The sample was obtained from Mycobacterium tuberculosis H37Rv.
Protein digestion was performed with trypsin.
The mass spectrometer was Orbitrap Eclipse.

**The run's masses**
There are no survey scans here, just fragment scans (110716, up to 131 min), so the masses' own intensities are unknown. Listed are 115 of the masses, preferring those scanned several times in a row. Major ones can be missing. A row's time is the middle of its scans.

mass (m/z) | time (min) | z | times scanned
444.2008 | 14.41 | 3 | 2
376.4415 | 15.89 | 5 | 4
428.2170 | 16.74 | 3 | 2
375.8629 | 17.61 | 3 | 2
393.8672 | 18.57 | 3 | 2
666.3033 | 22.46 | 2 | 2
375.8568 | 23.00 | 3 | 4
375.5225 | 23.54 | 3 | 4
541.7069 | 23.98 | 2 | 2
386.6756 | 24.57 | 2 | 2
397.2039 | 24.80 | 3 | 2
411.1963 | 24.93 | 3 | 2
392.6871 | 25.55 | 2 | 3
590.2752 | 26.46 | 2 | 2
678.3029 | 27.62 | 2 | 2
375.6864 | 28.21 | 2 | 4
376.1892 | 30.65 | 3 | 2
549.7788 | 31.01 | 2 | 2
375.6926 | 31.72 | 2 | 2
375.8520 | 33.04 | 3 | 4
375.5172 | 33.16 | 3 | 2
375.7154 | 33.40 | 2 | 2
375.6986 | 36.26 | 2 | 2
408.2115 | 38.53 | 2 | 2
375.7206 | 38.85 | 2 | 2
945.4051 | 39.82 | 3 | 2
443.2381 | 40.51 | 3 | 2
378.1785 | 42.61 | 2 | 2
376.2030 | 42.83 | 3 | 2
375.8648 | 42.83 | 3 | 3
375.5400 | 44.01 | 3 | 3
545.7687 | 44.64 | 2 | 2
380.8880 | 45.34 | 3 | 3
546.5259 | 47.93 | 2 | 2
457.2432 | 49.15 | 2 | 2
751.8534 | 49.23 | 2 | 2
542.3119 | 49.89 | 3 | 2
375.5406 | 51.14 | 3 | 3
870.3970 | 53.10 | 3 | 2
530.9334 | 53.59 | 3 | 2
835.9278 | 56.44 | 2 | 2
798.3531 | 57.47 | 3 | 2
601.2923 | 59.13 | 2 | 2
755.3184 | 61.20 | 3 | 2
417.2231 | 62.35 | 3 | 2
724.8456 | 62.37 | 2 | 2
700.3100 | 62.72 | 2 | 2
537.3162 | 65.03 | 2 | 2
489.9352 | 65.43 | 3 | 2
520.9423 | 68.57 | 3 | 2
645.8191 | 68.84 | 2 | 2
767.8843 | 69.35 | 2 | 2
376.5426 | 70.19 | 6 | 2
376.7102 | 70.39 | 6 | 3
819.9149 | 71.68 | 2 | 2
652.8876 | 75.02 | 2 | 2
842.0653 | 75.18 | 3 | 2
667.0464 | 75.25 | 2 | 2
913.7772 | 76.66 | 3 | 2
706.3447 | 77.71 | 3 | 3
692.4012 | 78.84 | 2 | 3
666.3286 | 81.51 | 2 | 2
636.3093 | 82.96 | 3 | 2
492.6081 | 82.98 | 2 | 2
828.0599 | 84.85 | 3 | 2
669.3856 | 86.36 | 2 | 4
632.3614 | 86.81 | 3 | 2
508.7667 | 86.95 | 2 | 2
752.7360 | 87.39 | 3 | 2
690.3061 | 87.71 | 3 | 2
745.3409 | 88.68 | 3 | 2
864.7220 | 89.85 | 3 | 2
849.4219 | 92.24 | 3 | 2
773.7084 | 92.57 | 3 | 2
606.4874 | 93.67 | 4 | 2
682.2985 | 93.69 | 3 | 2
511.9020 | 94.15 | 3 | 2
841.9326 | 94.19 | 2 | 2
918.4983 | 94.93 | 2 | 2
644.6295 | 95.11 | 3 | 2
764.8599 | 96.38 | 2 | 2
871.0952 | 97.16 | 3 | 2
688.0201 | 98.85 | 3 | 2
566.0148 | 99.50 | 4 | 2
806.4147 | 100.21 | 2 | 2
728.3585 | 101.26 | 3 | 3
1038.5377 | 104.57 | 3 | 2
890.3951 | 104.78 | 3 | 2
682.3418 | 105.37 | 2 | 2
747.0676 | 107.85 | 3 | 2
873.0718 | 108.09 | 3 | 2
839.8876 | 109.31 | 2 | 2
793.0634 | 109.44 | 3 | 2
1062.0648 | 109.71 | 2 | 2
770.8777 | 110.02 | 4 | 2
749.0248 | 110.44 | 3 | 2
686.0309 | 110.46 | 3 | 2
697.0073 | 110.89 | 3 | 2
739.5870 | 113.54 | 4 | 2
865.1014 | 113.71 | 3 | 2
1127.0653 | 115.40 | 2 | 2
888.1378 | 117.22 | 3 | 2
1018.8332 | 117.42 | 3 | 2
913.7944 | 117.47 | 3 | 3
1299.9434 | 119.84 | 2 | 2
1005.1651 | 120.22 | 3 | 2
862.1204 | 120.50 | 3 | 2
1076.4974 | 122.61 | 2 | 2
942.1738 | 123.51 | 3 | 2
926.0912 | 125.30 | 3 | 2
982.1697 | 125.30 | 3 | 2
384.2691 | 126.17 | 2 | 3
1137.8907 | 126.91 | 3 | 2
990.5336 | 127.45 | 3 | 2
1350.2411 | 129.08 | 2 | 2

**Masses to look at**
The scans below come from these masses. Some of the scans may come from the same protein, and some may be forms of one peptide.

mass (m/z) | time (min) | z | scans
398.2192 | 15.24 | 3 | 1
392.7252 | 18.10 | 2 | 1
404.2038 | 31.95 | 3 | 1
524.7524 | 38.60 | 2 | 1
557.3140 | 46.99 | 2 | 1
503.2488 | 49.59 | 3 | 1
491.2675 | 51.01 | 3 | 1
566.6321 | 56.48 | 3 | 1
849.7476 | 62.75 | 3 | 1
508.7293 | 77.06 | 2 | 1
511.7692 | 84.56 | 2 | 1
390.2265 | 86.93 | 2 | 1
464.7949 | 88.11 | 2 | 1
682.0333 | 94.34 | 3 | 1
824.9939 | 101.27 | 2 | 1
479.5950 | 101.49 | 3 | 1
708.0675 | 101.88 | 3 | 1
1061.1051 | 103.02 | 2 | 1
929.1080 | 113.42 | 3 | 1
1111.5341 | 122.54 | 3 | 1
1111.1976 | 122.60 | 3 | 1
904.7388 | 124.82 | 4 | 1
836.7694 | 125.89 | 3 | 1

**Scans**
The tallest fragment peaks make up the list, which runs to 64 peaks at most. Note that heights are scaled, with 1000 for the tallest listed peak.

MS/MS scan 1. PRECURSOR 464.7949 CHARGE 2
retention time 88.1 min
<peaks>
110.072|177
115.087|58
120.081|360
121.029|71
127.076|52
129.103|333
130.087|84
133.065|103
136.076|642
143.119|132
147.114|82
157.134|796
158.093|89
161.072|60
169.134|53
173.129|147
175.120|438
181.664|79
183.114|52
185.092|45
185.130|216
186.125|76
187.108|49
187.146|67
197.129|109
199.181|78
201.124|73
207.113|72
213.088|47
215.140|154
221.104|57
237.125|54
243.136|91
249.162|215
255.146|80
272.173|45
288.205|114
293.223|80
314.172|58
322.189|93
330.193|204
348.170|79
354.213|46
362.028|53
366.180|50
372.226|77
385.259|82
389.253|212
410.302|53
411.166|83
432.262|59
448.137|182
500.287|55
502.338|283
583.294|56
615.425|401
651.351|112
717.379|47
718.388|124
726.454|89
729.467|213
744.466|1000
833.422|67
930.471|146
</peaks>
Candidate: AIELITLR 99%
From: Nucleotidyl transferase AbiEii/AbiGii toxin family protein (Rv0078A, L7N686)
Marked peaks: y1 +R 175.120; y2 +L 288.205; y3 +T 389.253; y4 +I 502.338; y5 +L 615.425; y6 +E 744.466; b2 +AI 185.130; b3 +E 314.172; y1-NH3 158.093; y3-NH3 372.226; y6-H2O 726.454; a2 157.134

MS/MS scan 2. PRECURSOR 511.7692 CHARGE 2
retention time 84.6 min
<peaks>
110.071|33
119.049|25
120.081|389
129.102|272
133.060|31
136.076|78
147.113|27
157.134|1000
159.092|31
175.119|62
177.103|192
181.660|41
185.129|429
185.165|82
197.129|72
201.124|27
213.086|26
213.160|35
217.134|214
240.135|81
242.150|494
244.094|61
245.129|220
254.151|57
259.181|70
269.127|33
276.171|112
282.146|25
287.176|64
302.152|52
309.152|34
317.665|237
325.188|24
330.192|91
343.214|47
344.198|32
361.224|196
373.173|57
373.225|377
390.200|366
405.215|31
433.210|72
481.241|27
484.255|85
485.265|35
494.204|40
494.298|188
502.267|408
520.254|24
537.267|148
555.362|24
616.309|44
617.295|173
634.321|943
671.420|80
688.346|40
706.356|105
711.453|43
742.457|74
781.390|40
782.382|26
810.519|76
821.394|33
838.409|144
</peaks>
Candidate: ALGFPFKEN 99%
From: Large ribosomal subunit protein uL5 (rplE, P9WH83)
Marked peaks: y1 +N 133.060; y3 +KE 390.200; y4 +F 537.267; y5 +P 634.321; y5(2+) 317.665; y6 +F 781.390; y7 +G 838.409; b2 +AL 185.129; b3 +G 242.150; y2-H2O 244.094; y3-NH3 373.173; y5-H2O 616.309; y5-NH3 617.295; y5-NH3(2+) 309.152; a2 157.134; int FP-CO 217.134; int FP 245.129; int FK 276.171; int GFP 302.152; int PFK 373.225; int FKE 405.215; int PFKE 502.267; Imm-F 120.081

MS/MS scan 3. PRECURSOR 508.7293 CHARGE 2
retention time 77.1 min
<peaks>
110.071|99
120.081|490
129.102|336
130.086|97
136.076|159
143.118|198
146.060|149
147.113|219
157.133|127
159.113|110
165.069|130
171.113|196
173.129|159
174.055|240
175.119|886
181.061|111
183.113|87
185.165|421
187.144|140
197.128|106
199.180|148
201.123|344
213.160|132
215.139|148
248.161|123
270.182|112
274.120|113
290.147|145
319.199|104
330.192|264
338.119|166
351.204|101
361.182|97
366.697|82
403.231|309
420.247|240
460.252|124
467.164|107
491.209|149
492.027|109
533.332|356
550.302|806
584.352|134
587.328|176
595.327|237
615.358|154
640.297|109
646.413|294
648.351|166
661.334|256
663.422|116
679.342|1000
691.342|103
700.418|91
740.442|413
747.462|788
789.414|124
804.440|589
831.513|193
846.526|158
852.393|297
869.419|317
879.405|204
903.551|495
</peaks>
Candidate: M(+15.99)W(+3.99)EFLDR 90%
From: Large ribosomal subunit protein uL5 (rplE, P9WH83)
Marked peaks: y1 +R 175.119; y2 +D 290.147; y3 +L 403.231; y4 +F 550.302; y5 +E 679.342; y6 +W(+3.99) 869.419; b2 +M(+15.99)W(+3.99) 338.119; b3 +E 467.164; y5-H2O 661.334; y6-NH3 852.393; b2-CH4SO 274.120; Imm-F 120.081

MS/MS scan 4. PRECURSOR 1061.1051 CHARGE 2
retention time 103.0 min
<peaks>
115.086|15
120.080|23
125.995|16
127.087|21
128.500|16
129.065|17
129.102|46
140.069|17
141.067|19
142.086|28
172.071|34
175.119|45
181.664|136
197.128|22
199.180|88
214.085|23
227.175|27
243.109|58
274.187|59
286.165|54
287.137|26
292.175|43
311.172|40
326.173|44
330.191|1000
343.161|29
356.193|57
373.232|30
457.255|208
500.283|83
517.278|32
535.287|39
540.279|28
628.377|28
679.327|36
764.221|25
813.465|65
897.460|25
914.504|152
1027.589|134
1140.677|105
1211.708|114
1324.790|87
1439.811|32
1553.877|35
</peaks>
Candidate: LINGAVNDLALITGQKPEVR 99%
From: Large ribosomal subunit protein uL5 (rplE, P9WH83)
Marked peaks: y1 +R 175.119; y2 +V 274.187; y4 +PE 500.283; y5 +K 628.377; y7 +GQ 813.465; y8 +T 914.504; y9 +I 1027.589; y10 +L 1140.677; y11 +A 1211.708; y12 +L 1324.790; y13 +D 1439.811; y14 +N 1553.877; b2 +LI 227.175; a2 199.180; int NGA 243.109; int TGQ 287.137; int PEV 326.173; int NDL 343.161; int INGA 356.193

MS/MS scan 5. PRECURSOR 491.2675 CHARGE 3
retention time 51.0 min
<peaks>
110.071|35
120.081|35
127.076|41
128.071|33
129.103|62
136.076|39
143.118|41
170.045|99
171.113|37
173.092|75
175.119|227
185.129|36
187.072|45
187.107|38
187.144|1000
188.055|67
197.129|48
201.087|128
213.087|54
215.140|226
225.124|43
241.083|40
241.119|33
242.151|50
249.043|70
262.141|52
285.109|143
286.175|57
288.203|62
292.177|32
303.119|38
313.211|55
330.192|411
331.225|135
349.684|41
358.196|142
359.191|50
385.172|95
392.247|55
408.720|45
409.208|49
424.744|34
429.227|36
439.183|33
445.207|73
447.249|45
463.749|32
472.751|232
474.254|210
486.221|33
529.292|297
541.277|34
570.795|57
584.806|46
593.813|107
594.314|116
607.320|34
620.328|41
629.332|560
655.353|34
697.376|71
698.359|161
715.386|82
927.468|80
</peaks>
Candidate: TLAELGATPTADRR 99%
From: Putative S-adenosyl-L-methionine-dependent methyltransferase Rv0726c (Rv0726c, P9WFI7)
Marked peaks: y1 +R 175.119; y6 715.386; y6(2+) 358.196; y7(2+) +T 408.720; y9(2+) +GA 472.751; y10(2+) +L 529.292; y11(2+) +E 593.813; y12(2+) +A 629.332; b2 +TL 215.140; b3 +A 286.175; y2-H2O 313.211; y6-H2O 697.376; y6-NH3 698.359; y6-NH3(2+) 349.684; y9-NH3 927.468; y9-H2O(2+) 463.749; y11-H2O(2+) 584.806; y12-H2O(2+) 620.328; b2-H2O 197.129; a2 187.144; int LG-CO 143.118; int LG 171.113; int AT 173.092; int LA 185.129; int AD 187.072; int AE 201.087; int LGA 242.151; int PTAD 385.172; int PTADR 541.277; y11(2+) M+1 594.314

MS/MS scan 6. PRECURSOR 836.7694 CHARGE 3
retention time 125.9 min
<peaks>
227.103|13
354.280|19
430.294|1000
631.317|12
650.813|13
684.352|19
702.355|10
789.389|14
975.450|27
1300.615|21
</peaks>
Candidate: GVADLLDGVLAALPEVGESASASGGPR 60%
From: GTPase Der (der, P9WNL3), if the peptide is right
Marked peaks: y7 631.317; y8 +A 702.355; y9 +S 789.389; y11 +GE 975.450; y14 +PEV 1300.615; y14(2+) 650.813; b7 684.352

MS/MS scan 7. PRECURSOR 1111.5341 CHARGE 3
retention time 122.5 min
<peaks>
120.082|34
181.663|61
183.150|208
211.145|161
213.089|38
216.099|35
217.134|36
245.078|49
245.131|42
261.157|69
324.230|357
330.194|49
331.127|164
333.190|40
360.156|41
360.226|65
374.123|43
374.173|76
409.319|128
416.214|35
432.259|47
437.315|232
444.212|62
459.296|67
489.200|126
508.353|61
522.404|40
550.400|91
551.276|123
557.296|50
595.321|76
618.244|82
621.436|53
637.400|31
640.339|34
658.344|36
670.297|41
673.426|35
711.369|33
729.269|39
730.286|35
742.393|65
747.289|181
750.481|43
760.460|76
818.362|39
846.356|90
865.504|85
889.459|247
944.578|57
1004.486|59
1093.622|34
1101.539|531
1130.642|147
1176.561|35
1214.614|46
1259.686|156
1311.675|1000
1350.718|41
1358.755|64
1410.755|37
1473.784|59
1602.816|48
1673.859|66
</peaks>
Candidate: SQDLLTANGFQPFEDEEVPLPDFFYVSAR picked at isotope +1 65%; else SQDLLTAN(+0.98)GFQPFEDEEVPLPDFFYVSAR 30%
The extra dalton could be deamidation or an isotope peak.
From: Putative S-adenosyl-L-methionine-dependent methyltransferase Rv0726c (Rv0726c, P9WFI7)
Marked peaks for the leading candidate: y3 +SAR 333.190; y4 +V 432.259; y5 +Y 595.321; y6 +F 742.393; y7 +F 889.459; y8 +D 1004.486; y9 +P 1101.539; y9(2+) 551.276; y10 +L 1214.614; y11 +P 1311.675; y12 +V 1410.755; b2 +SQ 216.099; b3 +D 331.127; b4 +L 444.212; b5 +L 557.296; b6 +T 658.344; b6-H2O 640.339; b7-H2O 711.369; a4 416.214; int PL-CO 183.150; int PL 211.145; int PD 213.089; int PF-CO 217.134; int ED 245.078; int PF 245.131; int PDF 360.156; int EDE 374.123; int PFE 374.173; int PFED 489.200; int PFEDE 618.244; int PFEDEE 747.289; Imm-F 120.082

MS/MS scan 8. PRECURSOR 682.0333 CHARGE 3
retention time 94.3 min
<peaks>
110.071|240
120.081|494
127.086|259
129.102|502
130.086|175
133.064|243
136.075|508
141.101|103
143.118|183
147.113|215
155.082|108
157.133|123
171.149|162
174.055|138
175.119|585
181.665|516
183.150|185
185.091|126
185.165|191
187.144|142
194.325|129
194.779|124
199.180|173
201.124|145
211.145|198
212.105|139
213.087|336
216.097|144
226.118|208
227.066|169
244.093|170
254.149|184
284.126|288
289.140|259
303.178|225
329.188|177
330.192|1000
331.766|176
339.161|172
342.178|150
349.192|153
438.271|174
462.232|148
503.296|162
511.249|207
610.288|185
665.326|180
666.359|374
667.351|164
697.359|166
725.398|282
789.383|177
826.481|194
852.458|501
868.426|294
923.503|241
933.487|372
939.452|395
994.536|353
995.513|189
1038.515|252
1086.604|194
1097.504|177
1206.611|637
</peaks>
Candidate: VAGGVAGNVIPDAASVTINYR 90%
From: Putative succinyl-diaminopimelate desuccinylase DapE (dapE, P9WHS9)
Marked peaks: y1 +R 175.119; y5 666.359; y7 +SV 852.458; y8 +A 923.503; y9 +A 994.536; y11 +PD 1206.611; b9 725.398; a2 143.118; int PDA 284.126; int VAGN 342.178; Imm-Y 136.075

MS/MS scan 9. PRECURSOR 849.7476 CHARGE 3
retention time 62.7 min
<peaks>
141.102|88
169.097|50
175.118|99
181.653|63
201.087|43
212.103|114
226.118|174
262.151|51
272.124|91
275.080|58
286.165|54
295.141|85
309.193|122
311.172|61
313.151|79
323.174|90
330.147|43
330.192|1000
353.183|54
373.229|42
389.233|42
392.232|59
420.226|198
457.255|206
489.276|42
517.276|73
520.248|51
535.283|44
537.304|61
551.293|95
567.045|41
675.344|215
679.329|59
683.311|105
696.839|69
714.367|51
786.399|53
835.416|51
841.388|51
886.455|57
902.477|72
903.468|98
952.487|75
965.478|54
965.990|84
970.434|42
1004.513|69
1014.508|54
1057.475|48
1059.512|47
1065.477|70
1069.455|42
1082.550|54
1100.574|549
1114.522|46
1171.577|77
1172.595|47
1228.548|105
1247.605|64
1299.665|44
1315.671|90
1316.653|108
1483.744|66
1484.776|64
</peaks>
Candidate: EAAVC(+57.02)NPPPQPAGSAPTNLGEQVSR 90%
From: Cell envelope integrity protein Cei (cei, I6Y1I5)
Marked peaks: y1 +R 175.118; y2 +S 262.151; y4 +QV 489.276; y6 +GE 675.344; y8 +NL 902.477; y10 +PT 1100.574; y13 +GSA 1315.671; y15 +PA 1483.744; y18(2+) +PPQ 903.468; b2 +EA 201.087; b3 +A 272.124; y10-H2O 1082.550; b4-H2O 353.183; int PAG 226.118; int PTN-H2O 295.141; int PTN 313.151; int PPQ 323.174; int PPPQ 420.226; int PPPQP 517.276

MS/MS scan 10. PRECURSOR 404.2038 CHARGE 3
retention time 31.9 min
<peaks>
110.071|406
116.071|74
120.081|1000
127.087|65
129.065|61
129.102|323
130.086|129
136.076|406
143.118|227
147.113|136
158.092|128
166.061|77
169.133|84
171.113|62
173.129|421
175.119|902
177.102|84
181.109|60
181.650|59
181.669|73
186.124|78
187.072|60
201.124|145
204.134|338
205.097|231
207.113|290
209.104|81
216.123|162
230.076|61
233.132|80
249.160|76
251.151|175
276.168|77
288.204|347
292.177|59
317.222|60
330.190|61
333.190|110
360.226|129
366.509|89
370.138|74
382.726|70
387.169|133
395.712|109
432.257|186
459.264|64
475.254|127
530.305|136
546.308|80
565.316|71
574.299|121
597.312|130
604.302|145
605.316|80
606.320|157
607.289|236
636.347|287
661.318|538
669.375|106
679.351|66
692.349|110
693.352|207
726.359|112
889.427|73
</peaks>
Candidate: IHAYEGHDLR 99%
From: Purine nucleoside phosphorylase (punA, P9WP01)
Marked peaks: y1 +R 175.119; y2 +L 288.204; y5 +GHD 597.312; y6 +E 726.359; y9(3+) +HAY 366.509; b2 +IH 251.151; y1-NH3 158.092; Imm-H 110.071; Imm-Y 136.076

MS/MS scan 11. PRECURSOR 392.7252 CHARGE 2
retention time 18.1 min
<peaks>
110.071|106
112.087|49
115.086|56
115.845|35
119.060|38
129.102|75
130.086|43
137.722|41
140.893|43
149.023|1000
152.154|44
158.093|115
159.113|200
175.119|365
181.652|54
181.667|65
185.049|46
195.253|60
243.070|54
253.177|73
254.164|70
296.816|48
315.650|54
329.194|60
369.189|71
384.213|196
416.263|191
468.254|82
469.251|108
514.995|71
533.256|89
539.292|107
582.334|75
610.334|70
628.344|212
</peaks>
Candidate: RPDVAAR 99%
From: DUF2277 domain-containing protein (Rv2828A, I6YAC9)
Marked peaks: y1 +R 175.119; y4 +VAA 416.263; y6 +PD 628.344; b2 +RP 254.164; b3 +D 369.189; b4 +V 468.254; b5 +A 539.292; b6 +A 610.334; y1-NH3 158.093; a6 582.334; precursor-NH3(2+) 384.213; Imm-R-NH3 112.087

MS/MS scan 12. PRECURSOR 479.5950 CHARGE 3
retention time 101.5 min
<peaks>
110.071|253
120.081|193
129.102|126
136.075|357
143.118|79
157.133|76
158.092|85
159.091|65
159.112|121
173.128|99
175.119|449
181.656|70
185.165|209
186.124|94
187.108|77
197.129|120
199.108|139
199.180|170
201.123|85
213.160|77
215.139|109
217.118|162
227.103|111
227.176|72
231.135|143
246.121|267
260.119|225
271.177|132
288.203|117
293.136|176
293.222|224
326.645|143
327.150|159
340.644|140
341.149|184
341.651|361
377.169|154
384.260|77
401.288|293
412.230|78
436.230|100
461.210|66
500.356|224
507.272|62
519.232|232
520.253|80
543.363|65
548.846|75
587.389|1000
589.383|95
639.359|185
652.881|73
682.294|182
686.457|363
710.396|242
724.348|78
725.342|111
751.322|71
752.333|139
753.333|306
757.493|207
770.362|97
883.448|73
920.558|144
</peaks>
Candidate: unidentified

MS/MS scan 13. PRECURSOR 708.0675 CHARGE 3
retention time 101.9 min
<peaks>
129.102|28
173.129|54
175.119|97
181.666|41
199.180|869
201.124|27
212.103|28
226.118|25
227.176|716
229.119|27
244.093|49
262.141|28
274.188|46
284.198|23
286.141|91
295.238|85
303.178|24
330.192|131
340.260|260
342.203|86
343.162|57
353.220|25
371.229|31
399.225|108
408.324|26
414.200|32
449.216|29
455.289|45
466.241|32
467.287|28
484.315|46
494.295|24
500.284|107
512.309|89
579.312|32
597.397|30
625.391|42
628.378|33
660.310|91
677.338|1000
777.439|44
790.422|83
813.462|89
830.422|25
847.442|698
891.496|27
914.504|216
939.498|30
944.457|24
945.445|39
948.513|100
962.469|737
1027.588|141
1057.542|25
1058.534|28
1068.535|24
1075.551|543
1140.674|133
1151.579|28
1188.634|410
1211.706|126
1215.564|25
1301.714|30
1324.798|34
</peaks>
Relative to scan 4, the neutral mass is about 0.99 Da heavier. Recurring here: scan 4's y4, y5, y7, y8, y9, y10, y11 and y12.
Candidate: LIN(+0.98)GAVNDLALITGQKPEVR 98%
From: Large ribosomal subunit protein uL5 (rplE, P9WH83)
Marked peaks: y1 +R 175.119; y2 +V 274.188; y4 +PE 500.284; y5 +K 628.378; y7 +GQ 813.462; y8 +T 914.504; y9 +I 1027.588; y10 +L 1140.674; y11 +A 1211.706; y12 +L 1324.798; y14(2+) +ND 777.439; y18(2+) 948.513; b2 +LI 227.176; b3 +N(+0.98) 342.203; b4 +G 399.225; a2 199.180; a4 371.229; int N(+0.98)GA 244.093; int IN(+0.98)G 286.141; int NDL 343.162; int NDLA 414.200

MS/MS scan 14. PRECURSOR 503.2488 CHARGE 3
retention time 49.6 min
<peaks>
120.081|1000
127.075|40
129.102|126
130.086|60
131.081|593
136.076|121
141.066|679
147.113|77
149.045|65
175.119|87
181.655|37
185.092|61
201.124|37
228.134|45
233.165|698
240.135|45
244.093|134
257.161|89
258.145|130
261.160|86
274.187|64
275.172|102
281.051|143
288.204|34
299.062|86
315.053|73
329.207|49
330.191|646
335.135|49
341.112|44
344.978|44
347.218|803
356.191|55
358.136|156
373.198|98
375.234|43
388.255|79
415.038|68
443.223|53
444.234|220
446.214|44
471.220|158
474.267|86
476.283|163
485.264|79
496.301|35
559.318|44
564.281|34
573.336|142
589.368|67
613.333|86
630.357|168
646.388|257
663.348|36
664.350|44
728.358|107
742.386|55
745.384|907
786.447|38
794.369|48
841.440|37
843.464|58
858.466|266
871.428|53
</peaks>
Candidate: VGQASGHEFYASVR 90%
From: GTPase Der (der, P9WNL3)
Marked peaks: y1 +R 175.119; y2 +V 274.187; y6 742.386; y7 +E 871.428; b4 356.191; b5 +S 443.223; a2 129.102; a3 257.161; Imm-F 120.081; Imm-Y 136.076

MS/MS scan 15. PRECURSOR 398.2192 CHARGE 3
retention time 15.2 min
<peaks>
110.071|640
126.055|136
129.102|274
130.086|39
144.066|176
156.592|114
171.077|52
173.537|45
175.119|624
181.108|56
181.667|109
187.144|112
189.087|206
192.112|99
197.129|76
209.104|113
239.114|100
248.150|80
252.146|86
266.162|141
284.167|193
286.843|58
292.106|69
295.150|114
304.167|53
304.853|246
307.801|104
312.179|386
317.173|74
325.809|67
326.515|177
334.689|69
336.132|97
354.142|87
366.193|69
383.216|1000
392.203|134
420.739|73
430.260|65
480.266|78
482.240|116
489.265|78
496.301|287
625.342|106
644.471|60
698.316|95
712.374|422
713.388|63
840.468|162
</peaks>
Candidate: KHRQYPAHR 99%
From: Putative S-adenosyl-L-methionine-dependent methyltransferase Rv0726c (Rv0726c, P9WFI7)
Marked peaks: y1 +R 175.119; y2 +H 312.179; y2(2+) 156.592; y3 +A 383.216; y3(2+) 192.112; y4 +P 480.266; b2 +KH 266.162; b5 +RQY 713.388; y2-NH3 295.150; y3-NH3 366.193; b2-H2O 248.150; int AH-CO 181.108; int AH 209.104; Imm-H 110.071
Further peaks fit a co-eluting peptide: DTHKSEIAHR/3 at m/z 398.54, with b3 354.142; b4 482.240; y4 496.301; y5 625.342; b6 698.316; y6 712.374; y7 840.468

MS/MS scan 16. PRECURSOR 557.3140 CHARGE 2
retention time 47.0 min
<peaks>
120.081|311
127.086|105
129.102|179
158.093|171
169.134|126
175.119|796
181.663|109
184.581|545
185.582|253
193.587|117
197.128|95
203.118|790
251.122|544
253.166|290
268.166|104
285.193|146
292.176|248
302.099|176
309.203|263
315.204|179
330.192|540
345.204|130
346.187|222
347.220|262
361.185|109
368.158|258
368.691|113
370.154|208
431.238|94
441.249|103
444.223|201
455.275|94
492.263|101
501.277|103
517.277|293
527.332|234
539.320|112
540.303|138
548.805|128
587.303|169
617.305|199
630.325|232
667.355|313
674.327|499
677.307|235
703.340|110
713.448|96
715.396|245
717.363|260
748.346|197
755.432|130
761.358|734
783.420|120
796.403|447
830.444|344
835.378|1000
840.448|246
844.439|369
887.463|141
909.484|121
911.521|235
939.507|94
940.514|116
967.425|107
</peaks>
Candidate: LREGMPVGVR 99%
From: Large ribosomal subunit protein uL5 (rplE, P9WH83)
Marked peaks: y1 +R 175.119; y5 527.332; y7 +GM 715.396; y8 +E 844.439; b5 587.303; b7 +PV 783.420; b8 +G 840.448; b9 +V 939.507; y1-NH3 158.093; y9-NH3(2+) 492.263; b2-NH3 253.166; a7 755.432; a9 911.521; precursor-NH3(2+) 548.805
Further peaks fit a co-eluting peptide: ANRLPDELSGGEQQR/3 at m/z 557.28, with y3 431.238; b4 455.275; y5 617.305; b6 667.355; y6 674.327; y7 761.358; b7 796.403; b8 909.484

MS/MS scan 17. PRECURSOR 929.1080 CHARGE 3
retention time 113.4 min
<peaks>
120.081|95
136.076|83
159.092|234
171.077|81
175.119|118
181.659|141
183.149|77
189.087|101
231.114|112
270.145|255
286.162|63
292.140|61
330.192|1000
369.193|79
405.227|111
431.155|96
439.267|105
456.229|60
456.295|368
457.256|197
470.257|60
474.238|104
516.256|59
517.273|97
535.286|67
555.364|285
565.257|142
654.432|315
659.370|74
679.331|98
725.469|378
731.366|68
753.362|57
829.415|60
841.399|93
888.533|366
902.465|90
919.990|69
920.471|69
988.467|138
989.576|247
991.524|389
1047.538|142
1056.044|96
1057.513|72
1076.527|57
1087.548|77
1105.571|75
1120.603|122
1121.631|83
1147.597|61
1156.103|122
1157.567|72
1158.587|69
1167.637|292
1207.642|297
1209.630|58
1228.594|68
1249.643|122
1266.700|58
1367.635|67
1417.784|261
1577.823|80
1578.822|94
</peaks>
Candidate: QFDGVGNYTFGLAEQAVFHEVDVDK 60%
From: Large ribosomal subunit protein uL5 (rplE, P9WH83), if the peptide is right
Marked peaks: y7 841.399; y8 +F 988.467; y9 +V 1087.548; y10 +A 1158.587; y16(2+) 902.465; b4-NH3 431.155; Imm-F 120.081; Imm-Y 136.076
Further peaks fit a co-eluting peptide: TSVWTVEPGHIC(+57.02)PISMTYAVVPALR/3 at m/z 928.81, with y1 175.119; b2 189.087; y4 456.295; b4 474.238; y5 555.364; y6 654.432; y7 725.469; y8 888.533; y14 1577.823

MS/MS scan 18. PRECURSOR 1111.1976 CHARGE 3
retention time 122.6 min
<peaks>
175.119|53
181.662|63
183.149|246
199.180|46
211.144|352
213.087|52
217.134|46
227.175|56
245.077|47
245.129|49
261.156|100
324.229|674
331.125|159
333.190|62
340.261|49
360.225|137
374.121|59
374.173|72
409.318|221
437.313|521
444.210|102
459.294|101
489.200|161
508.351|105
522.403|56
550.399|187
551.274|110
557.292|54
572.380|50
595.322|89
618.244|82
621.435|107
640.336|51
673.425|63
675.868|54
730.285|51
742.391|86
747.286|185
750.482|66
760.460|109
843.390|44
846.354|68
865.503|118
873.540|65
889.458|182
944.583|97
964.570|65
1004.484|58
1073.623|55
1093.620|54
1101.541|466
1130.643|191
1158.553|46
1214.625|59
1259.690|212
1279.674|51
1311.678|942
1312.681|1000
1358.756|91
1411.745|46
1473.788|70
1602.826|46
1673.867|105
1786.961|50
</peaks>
Candidate: SQDLLTANGFQPFEDEEVPLPDFFYVSAR 90%
From: Putative S-adenosyl-L-methionine-dependent methyltransferase Rv0726c (Rv0726c, P9WFI7)
Marked peaks: y1 +R 175.119; y3 +SA 333.190; y5 +YV 595.322; y6 +F 742.391; y7 +F 889.458; y8 +D 1004.484; y9 +P 1101.541; y9(2+) 551.274; y10 +L 1214.625; y11 +P 1311.678; b3 +SQD 331.125; b4 +L 444.210; b5 +L 557.292; b6-H2O 640.336; b11-NH3 1158.553; int EDE 374.121; int PFE 374.173; int PFED 489.200; int PFEDE 618.244; int PFEDEE 747.286; y11 M+1 1312.681

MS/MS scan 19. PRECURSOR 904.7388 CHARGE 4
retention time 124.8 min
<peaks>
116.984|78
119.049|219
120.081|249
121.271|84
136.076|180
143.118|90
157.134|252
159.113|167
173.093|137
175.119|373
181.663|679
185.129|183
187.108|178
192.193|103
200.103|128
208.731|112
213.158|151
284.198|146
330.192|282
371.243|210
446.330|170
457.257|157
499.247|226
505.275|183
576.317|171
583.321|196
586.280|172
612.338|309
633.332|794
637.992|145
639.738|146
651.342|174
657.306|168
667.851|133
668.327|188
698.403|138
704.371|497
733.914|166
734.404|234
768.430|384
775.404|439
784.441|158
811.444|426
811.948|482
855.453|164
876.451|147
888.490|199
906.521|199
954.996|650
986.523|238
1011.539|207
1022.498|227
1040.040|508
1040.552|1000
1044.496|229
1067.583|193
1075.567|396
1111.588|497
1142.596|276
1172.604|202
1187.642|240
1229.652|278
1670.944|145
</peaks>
Candidate: AAGAEVLGVSLVTNLAAGITGEPLSHAEVLAAGAASATR 90%
From: Purine nucleoside phosphorylase (punA, P9WP01)
Marked peaks: y1 +R 175.119; y5 505.275; y6 +A 576.317; y7 +G 633.332; y8 +A 704.371; y9 +A 775.404; y10 +L 888.490; y13 +AEV 1187.642; y17(2+) 811.444; y20(2+) +TGE 954.996; y21(2+) +I 1011.539; y22(2+) +G 1040.040; y23(2+) +A 1075.567; b3 +AAG 200.103; b6 +AEV 499.247; b7 +L 612.338; b9 +GV 768.430; b10 +S 855.453; b8-H2O 651.342; int VLA 284.198; y17(2+) M+1 811.948

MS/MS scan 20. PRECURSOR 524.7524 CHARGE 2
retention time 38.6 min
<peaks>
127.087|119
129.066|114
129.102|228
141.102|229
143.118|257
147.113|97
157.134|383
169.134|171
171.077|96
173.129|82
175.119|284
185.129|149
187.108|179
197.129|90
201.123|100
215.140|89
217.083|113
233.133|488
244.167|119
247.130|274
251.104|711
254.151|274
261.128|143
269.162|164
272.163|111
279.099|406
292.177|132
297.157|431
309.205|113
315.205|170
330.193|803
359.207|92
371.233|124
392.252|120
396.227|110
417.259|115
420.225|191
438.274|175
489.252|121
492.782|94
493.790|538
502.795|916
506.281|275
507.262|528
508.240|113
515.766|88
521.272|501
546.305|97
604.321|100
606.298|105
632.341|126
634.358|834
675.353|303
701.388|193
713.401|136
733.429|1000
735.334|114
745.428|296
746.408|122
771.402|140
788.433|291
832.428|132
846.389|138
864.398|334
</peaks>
Candidate: TDMTDVAPAK 90%
From: Cell envelope integrity protein Cei (cei, I6Y1I5)
Marked peaks: y1 +K 147.113; y3 +PA 315.205; y7 701.388; y8 +M 832.428; b2 +TD 217.083; y1-H2O 129.102; y2-NH3 201.123

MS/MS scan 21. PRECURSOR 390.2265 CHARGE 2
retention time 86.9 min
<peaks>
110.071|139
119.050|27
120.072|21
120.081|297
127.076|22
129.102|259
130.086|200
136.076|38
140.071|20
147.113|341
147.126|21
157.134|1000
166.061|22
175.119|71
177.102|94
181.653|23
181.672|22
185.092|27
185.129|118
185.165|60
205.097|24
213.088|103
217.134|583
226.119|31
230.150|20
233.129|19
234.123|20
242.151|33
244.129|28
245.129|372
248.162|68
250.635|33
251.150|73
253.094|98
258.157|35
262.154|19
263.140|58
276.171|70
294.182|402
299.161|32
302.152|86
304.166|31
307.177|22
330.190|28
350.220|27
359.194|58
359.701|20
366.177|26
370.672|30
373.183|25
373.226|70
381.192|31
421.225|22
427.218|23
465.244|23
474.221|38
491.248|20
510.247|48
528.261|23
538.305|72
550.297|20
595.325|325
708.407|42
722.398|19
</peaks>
Against scan 2, the neutral mass is about 243.09 Da lighter. The peaks in common include scan 2's b2 and b3. Shifted by that mass: that scan's y3 to 147.113 (y1 here), y4 to 294.182 (y2 here), y6 to 538.305 (y4 here), y7 to 595.325 (y5 here).
Candidate: ALGFPFK 98%
From: Large ribosomal subunit protein uL5 (rplE, P9WH83)
Marked peaks: y1 +K 147.113; y2 +F 294.182; y4 +FP 538.305; y5 +G 595.325; y6 +L 708.407; b2 +AL 185.129; b3 +G 242.151; y1-H2O 129.102; y1-NH3 130.086; y2-H2O 276.171; y3-H2O 373.226; a2 157.134; int GF-CO 177.102; int GF 205.097; int FP-CO 217.134; int FP 245.129; int GFP 302.152; Imm-F 120.081

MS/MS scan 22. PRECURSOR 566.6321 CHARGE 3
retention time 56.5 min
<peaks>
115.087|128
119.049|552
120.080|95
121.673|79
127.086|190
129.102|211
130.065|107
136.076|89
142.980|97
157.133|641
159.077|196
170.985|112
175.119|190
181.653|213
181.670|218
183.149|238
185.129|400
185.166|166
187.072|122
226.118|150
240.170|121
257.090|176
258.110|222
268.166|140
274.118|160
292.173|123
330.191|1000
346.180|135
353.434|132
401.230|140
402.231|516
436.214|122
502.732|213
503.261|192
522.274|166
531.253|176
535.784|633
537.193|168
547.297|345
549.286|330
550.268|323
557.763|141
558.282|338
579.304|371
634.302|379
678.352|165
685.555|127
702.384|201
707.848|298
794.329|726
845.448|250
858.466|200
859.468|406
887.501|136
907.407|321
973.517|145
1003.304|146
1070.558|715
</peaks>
Candidate: ALVDAASPQDIQDARK 90%
From: Nucleotidyl transferase AbiEii/AbiGii toxin family protein (Rv0078A, L7N686)
Marked peaks: y7 845.448; y8 +Q 973.517; y9 +P 1070.558; y9(2+) 535.784; y10(2+) +S 579.304; y13(2+) +DAA 707.848; b2 +AL 185.129; y1-H2O 129.102; a2 157.133; int DAA 258.110

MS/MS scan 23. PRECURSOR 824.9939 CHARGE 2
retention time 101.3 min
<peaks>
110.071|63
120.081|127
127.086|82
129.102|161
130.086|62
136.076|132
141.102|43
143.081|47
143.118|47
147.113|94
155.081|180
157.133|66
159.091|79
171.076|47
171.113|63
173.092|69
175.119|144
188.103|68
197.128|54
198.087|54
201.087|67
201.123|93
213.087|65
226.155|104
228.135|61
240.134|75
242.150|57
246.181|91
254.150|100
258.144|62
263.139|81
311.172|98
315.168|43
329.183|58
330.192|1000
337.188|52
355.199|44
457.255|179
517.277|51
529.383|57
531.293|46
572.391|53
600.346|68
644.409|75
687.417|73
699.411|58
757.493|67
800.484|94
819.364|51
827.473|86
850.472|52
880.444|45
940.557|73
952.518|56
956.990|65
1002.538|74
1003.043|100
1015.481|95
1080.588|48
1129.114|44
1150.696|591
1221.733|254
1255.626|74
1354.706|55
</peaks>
Candidate: LGSAVAPLLQVGGTPLR 99%
From: Conserved protein (Rv1191, O05293)
Marked peaks: y1 +R 175.119; y6 600.346; y7 +V 699.411; y8 +Q 827.473; y9 +L 940.557; y11 +PL 1150.696; y12 +A 1221.733; b2 +LG 171.113; b3 +S 258.144; b4 +A 329.183; y14-H2O(2+) 687.417; b3-H2O 240.134; b4-H2O 311.172; a2 143.118; int AVA 242.150; int GSAV 315.168

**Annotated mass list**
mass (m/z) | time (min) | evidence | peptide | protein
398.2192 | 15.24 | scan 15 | KHRQYPAHR | Rv0726c
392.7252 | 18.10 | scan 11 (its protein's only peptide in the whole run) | RPDVAAR | DUF2277 domain-containing protein (I6YAC9) (rests on one peptide)
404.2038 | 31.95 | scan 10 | IHAYEGHDLR | punA
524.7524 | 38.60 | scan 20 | TDMTDVAPAK | cei
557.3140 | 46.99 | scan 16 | LREGMPVGVR | rplE
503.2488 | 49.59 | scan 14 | VGQASGHEFYASVR | der
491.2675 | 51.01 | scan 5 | TLAELGATPTADRR | Rv0726c
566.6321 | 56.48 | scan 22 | ALVDAASPQDIQDARK | Nucleotidyl transferase AbiEii/AbiGii toxin family protein (L7N686)
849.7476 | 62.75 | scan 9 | EAAVC(+57.02)NPPPQPAGSAPTNLGEQVSR | cei
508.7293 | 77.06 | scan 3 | M(+15.99)W(+3.99)EFLDR | rplE
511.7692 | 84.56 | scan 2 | ALGFPFKEN | rplE
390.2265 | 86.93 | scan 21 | ALGFPFK | rplE
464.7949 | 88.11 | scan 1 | AIELITLR | Nucleotidyl transferase AbiEii/AbiGii toxin family protein (L7N686)
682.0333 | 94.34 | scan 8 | VAGGVAGNVIPDAASVTINYR | dapE
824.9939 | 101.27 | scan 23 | LGSAVAPLLQVGGTPLR | Conserved protein (O05293)
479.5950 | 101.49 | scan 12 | not assigned | -
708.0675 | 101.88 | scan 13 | LIN(+0.98)GAVNDLALITGQKPEVR | rplE
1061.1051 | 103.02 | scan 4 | LINGAVNDLALITGQKPEVR | rplE
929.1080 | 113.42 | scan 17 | QFDGVGNYTFGLAEQAVFHEVDVDK (uncertain) | rplE, if the peptide is right
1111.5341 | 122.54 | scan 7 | SQDLLTANGFQPFEDEEVPLPDFFYVSAR picked at isotope +1 (uncertain) | Rv0726c
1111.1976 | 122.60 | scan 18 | SQDLLTANGFQPFEDEEVPLPDFFYVSAR | Rv0726c
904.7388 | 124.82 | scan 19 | AAGAEVLGVSLVTNLAAGITGEPLSHAEVLAAGAASATR | punA
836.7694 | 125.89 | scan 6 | GVADLLDGVLAALPEVGESASASGGPR (uncertain) | der, if the peptide is right

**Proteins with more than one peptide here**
- Scans 1 and 22: 2 peptides of Nucleotidyl transferase AbiEii/AbiGii toxin family protein (Rv0078A, L7N686). These scans cover residues 155-178 of its 197 residues.
- Scans 2, 3, 4, 13, 16 and 21: 5 peptides of Large ribosomal subunit protein uL5 (rplE, P9WH83). These scans cover residues 56-75, 86-95, 103-109 and 179-187 of its 187 residues. Scan 17 may belong here too.
- Scans 5, 7, 15 and 18: 3 peptides of Putative S-adenosyl-L-methionine-dependent methyltransferase Rv0726c (Rv0726c, P9WFI7). These scans cover residues 148-161, 283-311 and 315-323 of its 367 residues.
- Scans 9 and 20: 2 peptides of Cell envelope integrity protein Cei (cei, I6Y1I5). These scans cover residues 53-87 of its 216 residues.
- Scans 10 and 19: 2 peptides of Purine nucleoside phosphorylase (punA, P9WP01). These scans cover residues 89-98 and 218-256 of its 268 residues.